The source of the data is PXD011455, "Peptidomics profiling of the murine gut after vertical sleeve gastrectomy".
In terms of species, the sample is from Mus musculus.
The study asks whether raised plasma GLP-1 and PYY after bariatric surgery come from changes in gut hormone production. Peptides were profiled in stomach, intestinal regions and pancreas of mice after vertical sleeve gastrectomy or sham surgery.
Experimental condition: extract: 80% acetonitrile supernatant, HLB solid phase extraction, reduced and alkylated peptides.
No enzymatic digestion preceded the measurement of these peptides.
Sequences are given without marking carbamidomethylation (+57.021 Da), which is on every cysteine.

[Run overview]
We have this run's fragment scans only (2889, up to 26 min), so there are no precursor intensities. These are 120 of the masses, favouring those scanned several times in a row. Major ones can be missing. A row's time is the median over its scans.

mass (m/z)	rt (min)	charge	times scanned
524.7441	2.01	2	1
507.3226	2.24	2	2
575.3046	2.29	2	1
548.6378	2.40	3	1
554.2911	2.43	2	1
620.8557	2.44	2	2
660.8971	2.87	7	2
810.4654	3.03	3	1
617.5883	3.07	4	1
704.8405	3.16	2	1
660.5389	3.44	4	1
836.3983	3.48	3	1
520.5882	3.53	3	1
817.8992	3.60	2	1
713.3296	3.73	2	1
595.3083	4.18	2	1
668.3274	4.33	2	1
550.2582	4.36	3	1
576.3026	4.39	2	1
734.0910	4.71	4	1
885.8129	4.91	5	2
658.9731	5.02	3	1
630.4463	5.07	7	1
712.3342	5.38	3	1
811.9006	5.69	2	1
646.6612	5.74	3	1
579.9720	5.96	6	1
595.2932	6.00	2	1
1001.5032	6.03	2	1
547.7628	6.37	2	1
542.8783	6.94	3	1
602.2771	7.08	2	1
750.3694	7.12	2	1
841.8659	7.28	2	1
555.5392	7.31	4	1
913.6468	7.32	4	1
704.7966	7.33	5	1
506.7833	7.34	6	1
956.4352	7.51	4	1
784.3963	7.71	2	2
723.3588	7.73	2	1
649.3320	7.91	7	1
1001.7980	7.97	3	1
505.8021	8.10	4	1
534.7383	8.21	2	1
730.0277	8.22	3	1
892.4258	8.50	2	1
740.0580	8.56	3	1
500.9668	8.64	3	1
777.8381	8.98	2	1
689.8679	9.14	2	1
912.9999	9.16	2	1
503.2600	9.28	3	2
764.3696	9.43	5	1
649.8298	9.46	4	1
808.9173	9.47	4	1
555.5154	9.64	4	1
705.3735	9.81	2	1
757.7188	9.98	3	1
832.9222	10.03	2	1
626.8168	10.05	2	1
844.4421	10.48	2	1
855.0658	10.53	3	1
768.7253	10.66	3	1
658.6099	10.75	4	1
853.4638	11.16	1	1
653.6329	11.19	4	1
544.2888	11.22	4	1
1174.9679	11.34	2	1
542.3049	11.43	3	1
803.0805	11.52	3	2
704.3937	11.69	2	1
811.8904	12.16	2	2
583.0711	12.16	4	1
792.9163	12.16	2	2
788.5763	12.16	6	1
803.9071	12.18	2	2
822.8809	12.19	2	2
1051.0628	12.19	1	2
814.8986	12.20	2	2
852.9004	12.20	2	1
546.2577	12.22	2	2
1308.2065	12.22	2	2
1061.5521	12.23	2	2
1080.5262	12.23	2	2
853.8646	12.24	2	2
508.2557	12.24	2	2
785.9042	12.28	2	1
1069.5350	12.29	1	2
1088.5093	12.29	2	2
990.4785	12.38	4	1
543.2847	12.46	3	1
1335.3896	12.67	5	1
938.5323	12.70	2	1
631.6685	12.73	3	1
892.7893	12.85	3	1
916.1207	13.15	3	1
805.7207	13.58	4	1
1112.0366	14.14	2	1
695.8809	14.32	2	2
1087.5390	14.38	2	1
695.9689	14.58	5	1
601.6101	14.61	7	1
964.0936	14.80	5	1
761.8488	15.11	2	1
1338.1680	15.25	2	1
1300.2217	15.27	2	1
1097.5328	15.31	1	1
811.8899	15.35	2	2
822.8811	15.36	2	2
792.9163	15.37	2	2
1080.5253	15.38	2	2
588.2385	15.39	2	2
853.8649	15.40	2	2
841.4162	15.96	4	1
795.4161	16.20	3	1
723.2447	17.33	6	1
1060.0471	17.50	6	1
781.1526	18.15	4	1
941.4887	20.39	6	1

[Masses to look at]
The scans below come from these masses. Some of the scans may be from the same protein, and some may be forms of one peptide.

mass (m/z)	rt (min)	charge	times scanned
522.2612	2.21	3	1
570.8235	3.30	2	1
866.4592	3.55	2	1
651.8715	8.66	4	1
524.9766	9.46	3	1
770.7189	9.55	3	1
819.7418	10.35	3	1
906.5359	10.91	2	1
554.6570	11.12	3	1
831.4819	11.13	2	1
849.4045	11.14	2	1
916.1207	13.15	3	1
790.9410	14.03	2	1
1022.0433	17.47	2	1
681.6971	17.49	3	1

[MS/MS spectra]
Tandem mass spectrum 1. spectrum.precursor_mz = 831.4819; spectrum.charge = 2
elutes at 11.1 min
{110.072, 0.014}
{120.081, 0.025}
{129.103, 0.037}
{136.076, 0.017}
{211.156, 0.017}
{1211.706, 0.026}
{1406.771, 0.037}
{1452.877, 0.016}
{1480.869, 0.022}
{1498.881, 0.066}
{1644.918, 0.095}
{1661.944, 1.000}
Candidate sequences:
1. RVPNYQALLRGVLY - about even
Protein: Collagen alpha-1(VI) chain (Col6a1, Q04857), if the peptide is right
Peaks accounted for: prec 1661.944 | y12 1406.771 | b10 1211.706 | b13 1480.869 | imm Y 136.076 | a13 1452.877

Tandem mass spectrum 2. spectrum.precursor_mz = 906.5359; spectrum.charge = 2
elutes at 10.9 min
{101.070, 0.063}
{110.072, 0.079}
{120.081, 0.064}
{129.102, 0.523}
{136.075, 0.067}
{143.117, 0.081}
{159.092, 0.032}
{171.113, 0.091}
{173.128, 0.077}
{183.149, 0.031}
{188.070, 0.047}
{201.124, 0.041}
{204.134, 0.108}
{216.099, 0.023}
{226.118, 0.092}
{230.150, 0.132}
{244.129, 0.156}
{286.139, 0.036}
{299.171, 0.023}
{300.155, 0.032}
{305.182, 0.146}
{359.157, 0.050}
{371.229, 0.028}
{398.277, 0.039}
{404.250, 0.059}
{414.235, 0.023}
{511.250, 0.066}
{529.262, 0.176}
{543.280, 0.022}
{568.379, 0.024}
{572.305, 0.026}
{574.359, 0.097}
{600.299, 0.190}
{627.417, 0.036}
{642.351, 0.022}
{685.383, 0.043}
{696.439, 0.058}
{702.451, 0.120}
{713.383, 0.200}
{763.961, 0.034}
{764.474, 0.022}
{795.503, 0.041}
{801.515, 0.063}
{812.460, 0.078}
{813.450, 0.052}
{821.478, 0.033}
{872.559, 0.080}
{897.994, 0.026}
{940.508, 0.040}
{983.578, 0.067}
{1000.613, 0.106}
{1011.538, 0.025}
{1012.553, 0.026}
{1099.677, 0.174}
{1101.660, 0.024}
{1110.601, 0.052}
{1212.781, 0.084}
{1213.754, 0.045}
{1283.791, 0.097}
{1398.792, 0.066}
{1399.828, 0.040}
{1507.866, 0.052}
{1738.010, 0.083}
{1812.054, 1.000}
Candidate sequences:
1. GIDKDAIVQAVKGLVTKG - almost certain
Protein: Transketolase (Tkt, P40142)
Peaks accounted for: prec 1812.054 | b7 713.383 | b6 600.299 | b5 529.262 | y11 1099.677 | DK internal 244.129 | y3 305.182 | TK internal 230.150 | y7 702.451 | y2 204.134 | y10 1000.613 | y6 574.359 | y13 1283.791 | b2 171.113 | y12 1212.781 | y17-NH3 1738.010 | a2 143.117 | y9 872.559 | b8 812.460 | VT-CO internal 173.128 | y10-NH3 983.578 | b5-H2O 511.250 | imm Q 101.070 | y8 801.515 | y4 404.250 | b15 1507.866 | b11 1110.601 | DKD internal 359.157 | a7 685.383 | VT internal 201.124 | b9 940.508 | VKGL internal 398.277 | b3 286.139 | y15²⁺ 763.961 | y16²⁺ 821.478 | DAI internal 300.155 | GLVT internal 371.229 | a6 572.305 | b10 1011.538 | VQA internal 299.171 | b4 414.235

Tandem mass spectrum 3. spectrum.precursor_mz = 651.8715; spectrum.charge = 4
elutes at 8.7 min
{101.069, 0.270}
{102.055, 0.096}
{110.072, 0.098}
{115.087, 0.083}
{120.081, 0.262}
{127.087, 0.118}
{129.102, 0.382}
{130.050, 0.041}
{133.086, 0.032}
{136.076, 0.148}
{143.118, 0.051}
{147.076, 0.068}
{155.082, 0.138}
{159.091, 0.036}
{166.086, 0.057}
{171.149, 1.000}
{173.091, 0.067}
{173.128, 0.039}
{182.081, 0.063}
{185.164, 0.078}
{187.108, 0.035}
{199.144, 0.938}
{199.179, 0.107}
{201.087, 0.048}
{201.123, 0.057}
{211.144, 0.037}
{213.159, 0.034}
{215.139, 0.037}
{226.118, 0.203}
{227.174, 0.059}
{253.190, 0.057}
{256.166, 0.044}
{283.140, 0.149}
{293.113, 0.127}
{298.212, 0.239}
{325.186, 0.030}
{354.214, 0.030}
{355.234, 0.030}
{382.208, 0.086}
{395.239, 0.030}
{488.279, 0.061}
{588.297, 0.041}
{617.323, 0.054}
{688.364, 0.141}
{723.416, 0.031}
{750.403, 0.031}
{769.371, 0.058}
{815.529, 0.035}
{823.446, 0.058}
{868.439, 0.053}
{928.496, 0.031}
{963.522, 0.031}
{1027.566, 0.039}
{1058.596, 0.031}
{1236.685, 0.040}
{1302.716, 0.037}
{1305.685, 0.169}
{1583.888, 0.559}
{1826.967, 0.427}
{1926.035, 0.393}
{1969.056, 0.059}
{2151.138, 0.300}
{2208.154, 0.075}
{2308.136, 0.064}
Candidate sequences:
1. VVVVGPQVNEPHIRVLVTGKTAEY - almost certain
Protein: Collagen alpha-1(VI) chain (Col6a1, Q04857)
Peaks accounted for: a2 171.149 | b2 199.144 | y14 1583.888 | y16 1826.967 | y17 1926.035 | y19 2151.138 | imm Q 101.069 | b3 298.212 | PQ internal 226.118 | GPQ internal 283.140 | imm Y 136.076 | GP internal 155.082 | y2-H2O 293.113 | GP-CO internal 127.087 | imm H 110.072 | imm E 102.055 | VGPQ internal 382.208 | VL-CO internal 185.164 | y20 2208.154 | TA internal 173.091 | y1 182.081 | y7 769.371 | VT internal 201.123 | y8 868.439 | AE internal 201.087 | VVG internal 256.166 | y11 1236.685 | VT-CO internal 173.128 | VL internal 213.159 | y17²⁺ 963.522 | PQV internal 325.186 | VVVG internal 355.234

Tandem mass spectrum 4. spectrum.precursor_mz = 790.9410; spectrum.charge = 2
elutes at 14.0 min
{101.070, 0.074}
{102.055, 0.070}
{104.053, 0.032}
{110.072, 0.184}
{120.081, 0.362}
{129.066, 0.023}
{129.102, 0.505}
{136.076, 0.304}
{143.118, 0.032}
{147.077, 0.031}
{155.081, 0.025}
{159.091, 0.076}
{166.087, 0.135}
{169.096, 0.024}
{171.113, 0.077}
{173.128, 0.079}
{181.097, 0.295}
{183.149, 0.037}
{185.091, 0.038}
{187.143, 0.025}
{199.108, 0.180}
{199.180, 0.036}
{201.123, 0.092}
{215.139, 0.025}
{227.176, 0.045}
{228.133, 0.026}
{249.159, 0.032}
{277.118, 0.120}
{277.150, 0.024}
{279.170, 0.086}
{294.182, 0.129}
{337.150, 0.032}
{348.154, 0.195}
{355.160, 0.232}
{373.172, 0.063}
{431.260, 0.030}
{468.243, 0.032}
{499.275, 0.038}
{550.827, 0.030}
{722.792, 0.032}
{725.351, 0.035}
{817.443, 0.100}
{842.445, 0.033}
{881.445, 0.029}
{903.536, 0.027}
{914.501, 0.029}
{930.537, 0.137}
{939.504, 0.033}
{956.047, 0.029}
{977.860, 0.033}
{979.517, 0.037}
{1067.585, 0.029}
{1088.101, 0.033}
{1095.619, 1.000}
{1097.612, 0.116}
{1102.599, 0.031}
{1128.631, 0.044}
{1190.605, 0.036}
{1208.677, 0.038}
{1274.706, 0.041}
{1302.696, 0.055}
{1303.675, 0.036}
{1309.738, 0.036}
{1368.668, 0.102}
Candidate sequences:
1. SSPTIPSRLYSLLF - highly likely
Protein: Cytochrome b-c1 complex subunit 9 (Uqcr10, Q8R1I1)
Peaks accounted for: y9 1095.619 | imm F 120.081 | imm Y 136.076 | b4-H2O 355.160 | y1 166.087 | y2 279.170 | b4 373.172 | b12 1302.696 | a12 1274.706 | y11 1309.738 | b5-H2O 468.243 | a2 147.077 | b10 1102.599

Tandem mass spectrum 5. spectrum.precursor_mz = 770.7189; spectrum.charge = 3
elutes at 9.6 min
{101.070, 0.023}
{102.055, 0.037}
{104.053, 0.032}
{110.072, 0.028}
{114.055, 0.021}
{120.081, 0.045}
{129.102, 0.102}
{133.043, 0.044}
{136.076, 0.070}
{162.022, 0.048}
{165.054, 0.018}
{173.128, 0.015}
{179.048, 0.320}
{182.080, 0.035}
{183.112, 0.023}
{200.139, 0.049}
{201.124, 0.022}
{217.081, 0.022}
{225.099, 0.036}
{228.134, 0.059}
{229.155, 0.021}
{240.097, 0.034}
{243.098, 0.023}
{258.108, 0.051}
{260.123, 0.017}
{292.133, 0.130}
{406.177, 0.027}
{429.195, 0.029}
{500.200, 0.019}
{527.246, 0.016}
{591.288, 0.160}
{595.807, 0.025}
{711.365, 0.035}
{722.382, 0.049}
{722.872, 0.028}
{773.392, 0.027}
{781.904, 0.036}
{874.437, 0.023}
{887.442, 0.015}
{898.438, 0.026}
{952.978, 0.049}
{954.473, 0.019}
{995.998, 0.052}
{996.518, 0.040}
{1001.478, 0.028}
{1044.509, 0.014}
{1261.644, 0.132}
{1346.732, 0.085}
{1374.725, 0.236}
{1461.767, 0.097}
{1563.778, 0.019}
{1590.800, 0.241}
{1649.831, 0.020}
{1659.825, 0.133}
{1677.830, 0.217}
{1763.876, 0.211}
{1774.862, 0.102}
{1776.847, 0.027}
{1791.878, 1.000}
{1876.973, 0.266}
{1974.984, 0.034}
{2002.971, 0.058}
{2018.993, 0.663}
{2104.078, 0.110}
Candidate sequences:
1. TRAFDQIRMAAISESNINLC - almost certain
Protein: Transketolase (Tkt, P40142)
Peaks accounted for: b16 1791.878 | b18 2018.993 | y1 179.048 | b14 1590.800 | b12 1374.725 | b15 1677.830 | a16 1763.876 | b5 591.288 | b15-H2O 1659.825 | b11 1261.644 | y2 292.133 | b16-NH3 1774.862 | b13 1461.767 | a12 1346.732 | NI internal 228.134 | b17²⁺ 952.978 | NI-CO internal 200.139 | b13-H2O²⁺ 722.382 | imm F 120.081 | imm C(cam) 133.043 | imm E 102.055 | imm M 104.053 | b13-NH3²⁺ 722.872 | y3 406.177 | b10²⁺ 595.807 | IS-H2O internal 183.112 | imm Q 101.070 | IS internal 201.124 | SE internal 217.081 | a15 1649.831 | IS-CO internal 173.128 | b16-H2O²⁺ 887.442

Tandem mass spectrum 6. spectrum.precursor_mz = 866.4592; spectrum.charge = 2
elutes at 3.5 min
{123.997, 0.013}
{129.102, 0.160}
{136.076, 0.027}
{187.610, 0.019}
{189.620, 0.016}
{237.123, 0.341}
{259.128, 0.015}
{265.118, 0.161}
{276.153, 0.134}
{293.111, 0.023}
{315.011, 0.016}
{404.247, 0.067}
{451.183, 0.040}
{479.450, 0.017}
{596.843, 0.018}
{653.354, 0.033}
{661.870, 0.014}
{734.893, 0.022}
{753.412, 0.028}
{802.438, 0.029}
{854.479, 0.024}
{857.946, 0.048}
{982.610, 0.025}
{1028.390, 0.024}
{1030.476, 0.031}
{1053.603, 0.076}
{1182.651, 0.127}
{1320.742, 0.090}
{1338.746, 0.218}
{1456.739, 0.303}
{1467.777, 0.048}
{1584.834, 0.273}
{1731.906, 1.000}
Candidate sequences:
1. TYEGVEAKRFFKKE - almost certain
Protein: Fatty acid-binding protein, intestinal (Fabp2, P55050)
Peaks accounted for: a2 237.123 | b12 1456.739 | b13 1584.834 | y11 1338.746 | b2 265.118 | y2 276.153 | y9 1182.651 | y11-H2O 1320.742 | y8 1053.603 | y3 404.247 | prec-NH3²⁺ 857.946 | y12 1467.777 | b4 451.183 | imm Y 136.076 | y6 854.479 | YE internal 293.111 | y2-NH3 259.128

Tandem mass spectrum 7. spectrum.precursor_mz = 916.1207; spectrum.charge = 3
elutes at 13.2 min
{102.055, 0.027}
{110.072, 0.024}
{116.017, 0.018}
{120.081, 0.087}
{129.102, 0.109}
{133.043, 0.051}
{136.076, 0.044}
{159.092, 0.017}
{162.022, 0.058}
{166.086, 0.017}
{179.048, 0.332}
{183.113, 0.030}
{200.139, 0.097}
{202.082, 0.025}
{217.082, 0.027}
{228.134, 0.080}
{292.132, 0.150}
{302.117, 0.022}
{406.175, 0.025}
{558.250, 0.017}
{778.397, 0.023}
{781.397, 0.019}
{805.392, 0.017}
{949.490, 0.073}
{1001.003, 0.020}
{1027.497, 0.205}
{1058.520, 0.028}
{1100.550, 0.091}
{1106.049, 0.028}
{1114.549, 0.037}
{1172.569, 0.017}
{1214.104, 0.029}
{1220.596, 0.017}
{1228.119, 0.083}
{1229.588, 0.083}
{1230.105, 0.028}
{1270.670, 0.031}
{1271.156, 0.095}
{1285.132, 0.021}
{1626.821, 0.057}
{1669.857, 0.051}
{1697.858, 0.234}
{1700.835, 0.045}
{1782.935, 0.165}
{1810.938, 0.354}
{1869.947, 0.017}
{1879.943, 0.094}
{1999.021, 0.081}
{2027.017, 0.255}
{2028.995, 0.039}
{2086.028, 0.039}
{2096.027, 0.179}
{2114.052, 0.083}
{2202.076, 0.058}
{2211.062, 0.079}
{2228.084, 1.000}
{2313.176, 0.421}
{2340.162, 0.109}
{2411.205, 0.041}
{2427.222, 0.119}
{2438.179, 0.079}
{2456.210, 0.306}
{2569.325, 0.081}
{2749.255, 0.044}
Relative to scan 5, this peptide measures about 436.21 Da heavier. The peaks in common include scan 5's y1, y2 and y3. Moved by the same mass: scan 5's b5 to 1027.497 (b9 here), b11 to 1697.858 (b15 here), b12 to 1810.938 (b16 here), b14 to 2027.017 (b18 here), b15 to 2114.052 (b19 here).
Candidate sequences:
1. AAFFTRAFDQIRMAAISESNINLC - almost certain
Protein: Transketolase (Tkt, P40142)
Peaks accounted for: b20 2228.084 | b16 1810.938 | y1 179.048 | b18 2027.017 | b15 1697.858 | b9 1027.497 | b19-H2O 2096.027 | y2 292.132 | NI-CO internal 200.139 | imm F 120.081 | b19 2114.052 | b22²⁺ 1228.119 | a18 1999.021 | NI internal 228.134 | b22-NH3 2438.179 | b20-NH3 2211.062 | b17²⁺ 949.490 | b14 1626.821 | a15 1669.857 | imm C(cam) 133.043 | b20²⁺ 1114.549 | SE internal 217.082 | imm E 102.055 | SN internal 202.082 | y3 406.175 | b13²⁺ 778.397 | y21-NH3²⁺ 1220.596

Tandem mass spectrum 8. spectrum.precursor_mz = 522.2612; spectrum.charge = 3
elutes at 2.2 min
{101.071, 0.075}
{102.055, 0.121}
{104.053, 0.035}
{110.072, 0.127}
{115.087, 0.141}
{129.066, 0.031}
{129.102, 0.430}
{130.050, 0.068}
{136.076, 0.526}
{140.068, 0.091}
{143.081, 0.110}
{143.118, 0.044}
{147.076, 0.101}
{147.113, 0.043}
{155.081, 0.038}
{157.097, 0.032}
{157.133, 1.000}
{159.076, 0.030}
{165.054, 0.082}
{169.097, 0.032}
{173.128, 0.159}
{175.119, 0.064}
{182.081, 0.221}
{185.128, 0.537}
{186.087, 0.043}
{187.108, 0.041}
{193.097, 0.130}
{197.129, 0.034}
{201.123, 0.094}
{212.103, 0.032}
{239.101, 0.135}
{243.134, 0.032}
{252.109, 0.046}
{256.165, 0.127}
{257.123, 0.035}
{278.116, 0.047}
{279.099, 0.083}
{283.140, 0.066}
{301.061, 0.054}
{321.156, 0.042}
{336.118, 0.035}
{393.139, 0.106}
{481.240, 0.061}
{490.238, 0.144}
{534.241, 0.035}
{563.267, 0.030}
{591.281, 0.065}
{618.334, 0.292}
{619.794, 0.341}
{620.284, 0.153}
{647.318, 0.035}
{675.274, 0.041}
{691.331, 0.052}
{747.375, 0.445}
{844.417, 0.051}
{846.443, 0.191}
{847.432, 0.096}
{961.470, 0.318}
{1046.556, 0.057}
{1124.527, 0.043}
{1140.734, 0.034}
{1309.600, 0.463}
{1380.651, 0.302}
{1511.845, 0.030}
Candidate sequences:
1. ALAAGGYDVEKNNSR - almost certain
Protein: Histone H1.5 (H1-5, P43276)
Peaks accounted for: a2 157.133 | b2 185.128 | imm Y 136.076 | y6 747.375 | y11²⁺ 619.794 | y8 961.470 | y13 1380.651 | y5 618.334 | y7 846.443 | y4 490.238 | AA-CO internal 115.087 | b3 256.165 | imm E 102.055 | AA internal 143.081 | GGYD internal 393.139 | YD internal 279.099 | AG-CO internal 101.071 | y10²⁺ 591.281 | y1 175.119 | y8²⁺ 481.240 | GGY internal 278.116 | y9 1124.527 | AGG internal 186.087 | AAGG internal 257.123 | GYD internal 336.118 | AG internal 129.066

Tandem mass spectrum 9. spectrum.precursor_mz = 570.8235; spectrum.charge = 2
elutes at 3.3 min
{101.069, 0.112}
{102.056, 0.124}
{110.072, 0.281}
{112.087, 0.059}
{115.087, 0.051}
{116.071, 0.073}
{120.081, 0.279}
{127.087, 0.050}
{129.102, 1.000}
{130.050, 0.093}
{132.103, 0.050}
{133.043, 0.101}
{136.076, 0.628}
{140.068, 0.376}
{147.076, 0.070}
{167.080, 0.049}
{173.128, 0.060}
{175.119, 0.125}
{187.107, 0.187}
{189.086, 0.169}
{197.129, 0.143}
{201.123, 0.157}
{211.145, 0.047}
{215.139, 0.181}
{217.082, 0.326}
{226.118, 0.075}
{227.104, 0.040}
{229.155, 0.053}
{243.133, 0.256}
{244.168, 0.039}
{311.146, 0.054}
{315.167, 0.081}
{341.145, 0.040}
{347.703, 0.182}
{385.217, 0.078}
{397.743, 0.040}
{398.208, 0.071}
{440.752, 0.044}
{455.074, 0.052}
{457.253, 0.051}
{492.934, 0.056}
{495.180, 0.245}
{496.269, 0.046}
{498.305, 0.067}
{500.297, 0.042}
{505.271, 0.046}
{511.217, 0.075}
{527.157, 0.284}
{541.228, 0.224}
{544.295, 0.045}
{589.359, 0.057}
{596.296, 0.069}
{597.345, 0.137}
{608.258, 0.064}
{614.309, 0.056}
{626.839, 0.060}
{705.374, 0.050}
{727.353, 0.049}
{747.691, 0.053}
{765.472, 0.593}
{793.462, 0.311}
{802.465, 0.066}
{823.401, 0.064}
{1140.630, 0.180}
Candidate sequences: unassigned

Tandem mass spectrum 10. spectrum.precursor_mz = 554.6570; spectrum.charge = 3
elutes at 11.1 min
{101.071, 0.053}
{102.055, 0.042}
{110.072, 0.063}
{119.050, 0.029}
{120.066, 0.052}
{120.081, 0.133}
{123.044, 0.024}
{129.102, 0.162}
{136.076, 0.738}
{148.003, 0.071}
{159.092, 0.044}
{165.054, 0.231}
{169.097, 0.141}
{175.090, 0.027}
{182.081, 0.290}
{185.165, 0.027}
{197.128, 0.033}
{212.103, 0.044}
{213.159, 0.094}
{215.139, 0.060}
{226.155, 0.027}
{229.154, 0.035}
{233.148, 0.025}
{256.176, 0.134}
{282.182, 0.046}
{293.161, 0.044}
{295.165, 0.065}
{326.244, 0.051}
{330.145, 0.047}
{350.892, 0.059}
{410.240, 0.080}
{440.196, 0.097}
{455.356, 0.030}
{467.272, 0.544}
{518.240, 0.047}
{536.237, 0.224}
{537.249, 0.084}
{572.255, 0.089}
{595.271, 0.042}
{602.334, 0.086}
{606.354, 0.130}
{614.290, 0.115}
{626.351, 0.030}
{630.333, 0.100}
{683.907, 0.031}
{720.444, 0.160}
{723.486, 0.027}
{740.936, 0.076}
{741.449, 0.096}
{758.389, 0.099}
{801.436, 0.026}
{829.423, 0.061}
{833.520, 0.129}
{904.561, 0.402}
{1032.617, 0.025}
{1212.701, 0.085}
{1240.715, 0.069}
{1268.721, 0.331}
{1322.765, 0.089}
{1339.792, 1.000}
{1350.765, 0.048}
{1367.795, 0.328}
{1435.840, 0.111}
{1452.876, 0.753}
Candidate sequences:
1. RVPNYQALLRGVLY - almost certain
Protein: Collagen alpha-1(VI) chain (Col6a1, Q04857)
Peaks accounted for: a12 1339.792 | imm Y 136.076 | b4 467.272 | y8 904.561 | b11 1268.721 | b12 1367.795 | y1 182.081 | y6 720.444 | b2 256.176 | b2-NH3²⁺ 120.081 | b10²⁺ 606.354 | y7 833.520 | b5 630.333 | b6 758.389 | VL internal 213.159 | b13²⁺ 740.936 | y2 295.165 | b7 829.423 | imm Q 101.071 | b12-NH3 1350.765 | PN internal 212.103 | VP internal 197.128 | b11-NH3²⁺ 626.351 | VL-CO internal 185.165 | a7 801.436 | y9 1032.617

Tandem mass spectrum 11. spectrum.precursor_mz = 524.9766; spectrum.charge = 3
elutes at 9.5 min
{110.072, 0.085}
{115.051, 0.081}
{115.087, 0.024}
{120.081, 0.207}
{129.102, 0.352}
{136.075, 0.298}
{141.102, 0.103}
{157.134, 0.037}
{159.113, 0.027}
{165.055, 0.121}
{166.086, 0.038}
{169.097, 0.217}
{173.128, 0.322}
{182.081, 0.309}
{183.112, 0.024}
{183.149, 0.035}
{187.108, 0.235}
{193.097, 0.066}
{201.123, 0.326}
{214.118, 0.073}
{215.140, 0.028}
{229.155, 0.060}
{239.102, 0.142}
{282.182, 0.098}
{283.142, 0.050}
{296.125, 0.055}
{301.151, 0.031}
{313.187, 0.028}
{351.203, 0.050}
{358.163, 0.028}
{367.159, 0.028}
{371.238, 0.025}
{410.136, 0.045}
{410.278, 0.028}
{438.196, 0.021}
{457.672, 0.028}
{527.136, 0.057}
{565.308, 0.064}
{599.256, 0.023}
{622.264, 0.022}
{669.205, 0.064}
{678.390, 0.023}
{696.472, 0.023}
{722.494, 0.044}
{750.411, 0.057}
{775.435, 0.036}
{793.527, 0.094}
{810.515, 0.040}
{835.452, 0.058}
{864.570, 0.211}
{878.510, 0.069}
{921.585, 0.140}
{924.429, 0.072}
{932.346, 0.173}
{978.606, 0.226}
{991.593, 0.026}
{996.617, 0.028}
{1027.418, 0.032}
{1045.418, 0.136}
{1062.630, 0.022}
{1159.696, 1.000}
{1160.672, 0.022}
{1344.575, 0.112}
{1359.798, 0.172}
Candidate sequences:
1. GGVSLPALKKALAAGGY - almost certain
Protein: Histone H1.5 (H1-5, P43276)
Peaks accounted for: y12 1159.696 | y1 182.081 | imm Y 136.075 | y14 1359.798 | y2 239.102 | LPA internal 282.182 | b2 115.051 | b3 214.118 | y9 878.510 | y8 750.411 | y3 296.125 | b4-H2O 283.142 | b4 301.151 | PALK internal 410.278 | LAAG internal 313.187 | y4 367.159 | y10 991.593 | y11 1062.630 | y5 438.196

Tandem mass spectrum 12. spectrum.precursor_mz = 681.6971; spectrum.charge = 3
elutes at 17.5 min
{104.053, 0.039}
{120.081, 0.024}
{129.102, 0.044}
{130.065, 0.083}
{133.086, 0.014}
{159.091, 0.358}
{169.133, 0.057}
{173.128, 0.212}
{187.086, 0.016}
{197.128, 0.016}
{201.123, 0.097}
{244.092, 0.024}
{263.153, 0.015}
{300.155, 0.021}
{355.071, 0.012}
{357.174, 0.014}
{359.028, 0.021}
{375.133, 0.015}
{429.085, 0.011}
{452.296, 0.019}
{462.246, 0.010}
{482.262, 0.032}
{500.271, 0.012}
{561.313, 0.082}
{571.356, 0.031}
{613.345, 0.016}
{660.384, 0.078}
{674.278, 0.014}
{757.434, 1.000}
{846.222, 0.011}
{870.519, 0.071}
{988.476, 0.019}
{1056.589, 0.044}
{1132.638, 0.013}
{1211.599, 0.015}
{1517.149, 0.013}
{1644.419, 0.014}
Candidate sequences:
1. TVLDAIDQMWLPVVRTW - almost certain
Protein: Phosphoglycerate mutase 1 (Pgam1, Q9DBJ1)
Peaks accounted for: y6 757.434 | imm W 159.091 | a2 173.128 | b2 201.123 | y4 561.313 | y5 660.384 | y7 870.519 | PV-CO internal 169.133 | y8 1056.589 | imm M 104.053 | b5-H2O 482.262 | DQ internal 244.092 | LDA internal 300.155 | PVVR internal 452.296 | PV internal 197.128 | y1-H2O 187.086 | DQM internal 375.133 | IDQ internal 357.174 | b5 500.271 | y3 462.246

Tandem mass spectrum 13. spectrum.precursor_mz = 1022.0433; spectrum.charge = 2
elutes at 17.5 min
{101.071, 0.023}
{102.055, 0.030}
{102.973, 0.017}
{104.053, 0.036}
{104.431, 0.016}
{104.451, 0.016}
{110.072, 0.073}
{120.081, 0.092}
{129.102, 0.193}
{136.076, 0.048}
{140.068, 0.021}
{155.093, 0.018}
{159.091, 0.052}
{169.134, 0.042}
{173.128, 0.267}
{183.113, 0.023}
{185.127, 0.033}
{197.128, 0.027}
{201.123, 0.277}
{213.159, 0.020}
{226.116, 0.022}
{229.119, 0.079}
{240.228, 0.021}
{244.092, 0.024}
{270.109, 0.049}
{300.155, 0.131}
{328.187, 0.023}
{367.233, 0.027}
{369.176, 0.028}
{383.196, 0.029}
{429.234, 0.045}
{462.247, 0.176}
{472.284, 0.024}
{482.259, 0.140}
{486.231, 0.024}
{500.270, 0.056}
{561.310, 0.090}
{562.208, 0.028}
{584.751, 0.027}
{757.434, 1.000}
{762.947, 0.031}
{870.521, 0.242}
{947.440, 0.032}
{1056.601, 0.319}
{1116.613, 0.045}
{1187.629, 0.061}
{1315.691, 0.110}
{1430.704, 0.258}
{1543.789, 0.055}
Same neutral mass as scan 12, in a different charge state and at about the same time. The peaks in common include that scan's b2, b5, y3, y4, y6, y7 and y8.
Candidate sequences:
1. TVLDAIDQMWLPVVRTW - almost certain
Protein: Phosphoglycerate mutase 1 (Pgam1, Q9DBJ1)
Peaks accounted for: y6 757.434 | y8 1056.601 | b2 201.123 | a2 173.128 | y11 1430.704 | y7 870.521 | y3 462.247 | b5-H2O 482.259 | LDA internal 300.155 | y10 1315.691 | y4 561.310 | LD internal 229.119 | y9 1187.629 | b5 500.270 | y12 1543.789 | imm W 159.091 | b4 429.234 | PV-CO internal 169.134 | imm M 104.053 | AI internal 185.127 | PV internal 197.128 | DQ internal 244.092 | VLD internal 328.187 | b2-H2O 183.113 | imm Q 101.071 | VL internal 213.159

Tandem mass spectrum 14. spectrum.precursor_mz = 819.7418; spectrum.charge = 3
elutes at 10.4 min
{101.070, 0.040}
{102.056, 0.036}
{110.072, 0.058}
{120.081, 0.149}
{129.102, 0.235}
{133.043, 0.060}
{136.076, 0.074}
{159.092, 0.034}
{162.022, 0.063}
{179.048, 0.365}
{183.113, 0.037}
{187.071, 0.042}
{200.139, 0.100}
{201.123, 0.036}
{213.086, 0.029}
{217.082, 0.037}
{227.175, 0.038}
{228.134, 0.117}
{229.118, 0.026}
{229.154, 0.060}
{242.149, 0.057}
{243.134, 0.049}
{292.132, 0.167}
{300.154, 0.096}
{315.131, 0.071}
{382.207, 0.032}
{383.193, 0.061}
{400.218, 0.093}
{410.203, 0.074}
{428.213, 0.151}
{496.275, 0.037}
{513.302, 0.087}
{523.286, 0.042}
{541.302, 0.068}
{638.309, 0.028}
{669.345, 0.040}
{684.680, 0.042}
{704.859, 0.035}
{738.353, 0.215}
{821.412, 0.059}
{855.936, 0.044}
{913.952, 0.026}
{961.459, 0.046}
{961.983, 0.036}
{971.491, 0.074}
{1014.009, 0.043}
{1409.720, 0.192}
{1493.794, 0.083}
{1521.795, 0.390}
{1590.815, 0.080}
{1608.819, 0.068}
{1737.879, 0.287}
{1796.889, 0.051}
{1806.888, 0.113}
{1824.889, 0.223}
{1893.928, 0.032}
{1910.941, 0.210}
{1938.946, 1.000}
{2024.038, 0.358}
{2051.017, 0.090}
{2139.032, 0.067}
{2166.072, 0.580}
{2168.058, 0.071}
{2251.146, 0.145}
Against scan 5, this peptide measures about 147.07 Da heavier. The peaks in common include that scan's y1 and y2. Shifted by that mass, divided by the ion's charge: that scan's b5 to 738.353 (b6 here), b10²⁺ to 669.345 (b11²⁺ here), b12 to 1521.795 (b13 here), b13 to 1608.819 (b14 here), b14 to 1737.879 (b15 here).
Candidate sequences:
1. FTRAFDQIRMAAISESNINLC - almost certain
Protein: Transketolase (Tkt, P40142)
Peaks accounted for: b17 1938.946 | b19 2166.072 | b13 1521.795 | y1 179.048 | b15 1737.879 | b16 1824.889 | b6 738.353 | a17 1910.941 | y2 292.132 | imm F 120.081 | NI internal 228.134 | b16-H2O 1806.888 | NI-CO internal 200.139 | a13 1493.794 | b14-H2O 1590.815 | b14 1608.819 | imm C(cam) 133.043 | QI internal 242.149 | b17-NH3²⁺ 961.459 | imm Q 101.070 | b11²⁺ 669.345 | IS-H2O internal 183.113 | SE internal 217.082 | imm E 102.056 | IS internal 201.123 | b12²⁺ 704.859

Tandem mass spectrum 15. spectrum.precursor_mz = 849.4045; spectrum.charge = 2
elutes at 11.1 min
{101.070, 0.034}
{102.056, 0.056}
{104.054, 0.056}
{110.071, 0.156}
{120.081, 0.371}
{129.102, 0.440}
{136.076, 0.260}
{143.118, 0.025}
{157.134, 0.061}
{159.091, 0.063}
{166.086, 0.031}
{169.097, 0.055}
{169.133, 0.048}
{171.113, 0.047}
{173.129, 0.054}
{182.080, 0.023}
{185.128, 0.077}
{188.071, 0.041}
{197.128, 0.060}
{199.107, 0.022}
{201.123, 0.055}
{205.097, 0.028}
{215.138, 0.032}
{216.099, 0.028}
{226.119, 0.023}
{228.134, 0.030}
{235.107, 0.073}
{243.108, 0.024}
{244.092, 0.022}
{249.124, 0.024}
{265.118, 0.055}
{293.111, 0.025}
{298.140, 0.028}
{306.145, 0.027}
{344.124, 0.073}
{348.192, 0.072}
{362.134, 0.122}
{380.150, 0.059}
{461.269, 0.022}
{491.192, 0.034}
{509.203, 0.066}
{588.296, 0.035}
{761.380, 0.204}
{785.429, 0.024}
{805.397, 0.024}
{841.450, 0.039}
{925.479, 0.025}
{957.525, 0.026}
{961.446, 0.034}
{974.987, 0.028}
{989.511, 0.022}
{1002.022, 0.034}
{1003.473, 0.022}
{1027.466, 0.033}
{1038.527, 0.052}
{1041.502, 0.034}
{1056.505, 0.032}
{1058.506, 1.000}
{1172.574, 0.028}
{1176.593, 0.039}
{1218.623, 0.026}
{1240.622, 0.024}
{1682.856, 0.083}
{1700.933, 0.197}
Candidate sequences:
1. EYSFIPAEPMGGRPF - highly likely
Protein: Translocon-associated protein subunit alpha (Ssr1, Q9CY50)
Peaks accounted for: y10 1058.506 | imm F 120.081 | imm Y 136.076 | y7 761.380 | b3-H2O 362.134 | SF internal 235.107 | SFI internal 348.192 | b4-H2O 509.203 | b3 380.150 | a1 102.056 | imm M 104.054 | PA internal 169.097 | a2 265.118 | y9 961.446 | y10-NH3 1041.502 | y1 166.086 | PAE internal 298.140 | b2 293.111

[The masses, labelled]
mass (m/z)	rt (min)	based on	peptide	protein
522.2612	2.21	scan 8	ALAAGGYDVEKNNSR	H1-5
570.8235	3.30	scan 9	unknown	-
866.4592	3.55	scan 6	TYEGVEAKRFFKKE	Fabp2
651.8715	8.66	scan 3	VVVVGPQVNEPHIRVLVTGKTAEY	Col6a1
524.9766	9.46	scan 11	GGVSLPALKKALAAGGY	H1-5
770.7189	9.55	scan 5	TRAFDQIRMAAISESNINLC	Tkt
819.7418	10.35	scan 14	FTRAFDQIRMAAISESNINLC	Tkt
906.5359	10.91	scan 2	GIDKDAIVQAVKGLVTKG	Tkt
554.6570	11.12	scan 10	RVPNYQALLRGVLY	Col6a1
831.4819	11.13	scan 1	RVPNYQALLRGVLY (uncertain)	Col6a1, if the peptide is right
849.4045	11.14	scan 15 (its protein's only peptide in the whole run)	EYSFIPAEPMGGRPF	Ssr1 (rests on one peptide)
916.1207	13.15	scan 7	AAFFTRAFDQIRMAAISESNINLC	Tkt
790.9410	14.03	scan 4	SSPTIPSRLYSLLF	Uqcr10
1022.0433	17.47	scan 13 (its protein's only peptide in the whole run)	TVLDAIDQMWLPVVRTW	Pgam1 (rests on one peptide)
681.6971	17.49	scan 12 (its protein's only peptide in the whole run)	TVLDAIDQMWLPVVRTW	Pgam1 (rests on one peptide)

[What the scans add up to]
- Scans 2, 5, 7 and 14: 4 peptides of Transketolase (Tkt, P40142). These scans cover residues 390-413 and 606-623 of its 623 residues.
- Scans 3 and 10: 2 peptides of Collagen alpha-1(VI) chain (Col6a1, Q04857). These scans cover residues 968-991 and 1002-1015 of its 1025 residues. Scan 1 may belong here too.
- Scans 8 and 11: 2 peptides of Histone H1.5 (H1-5, P43276). These scans cover residues 55-79 of its 223 residues.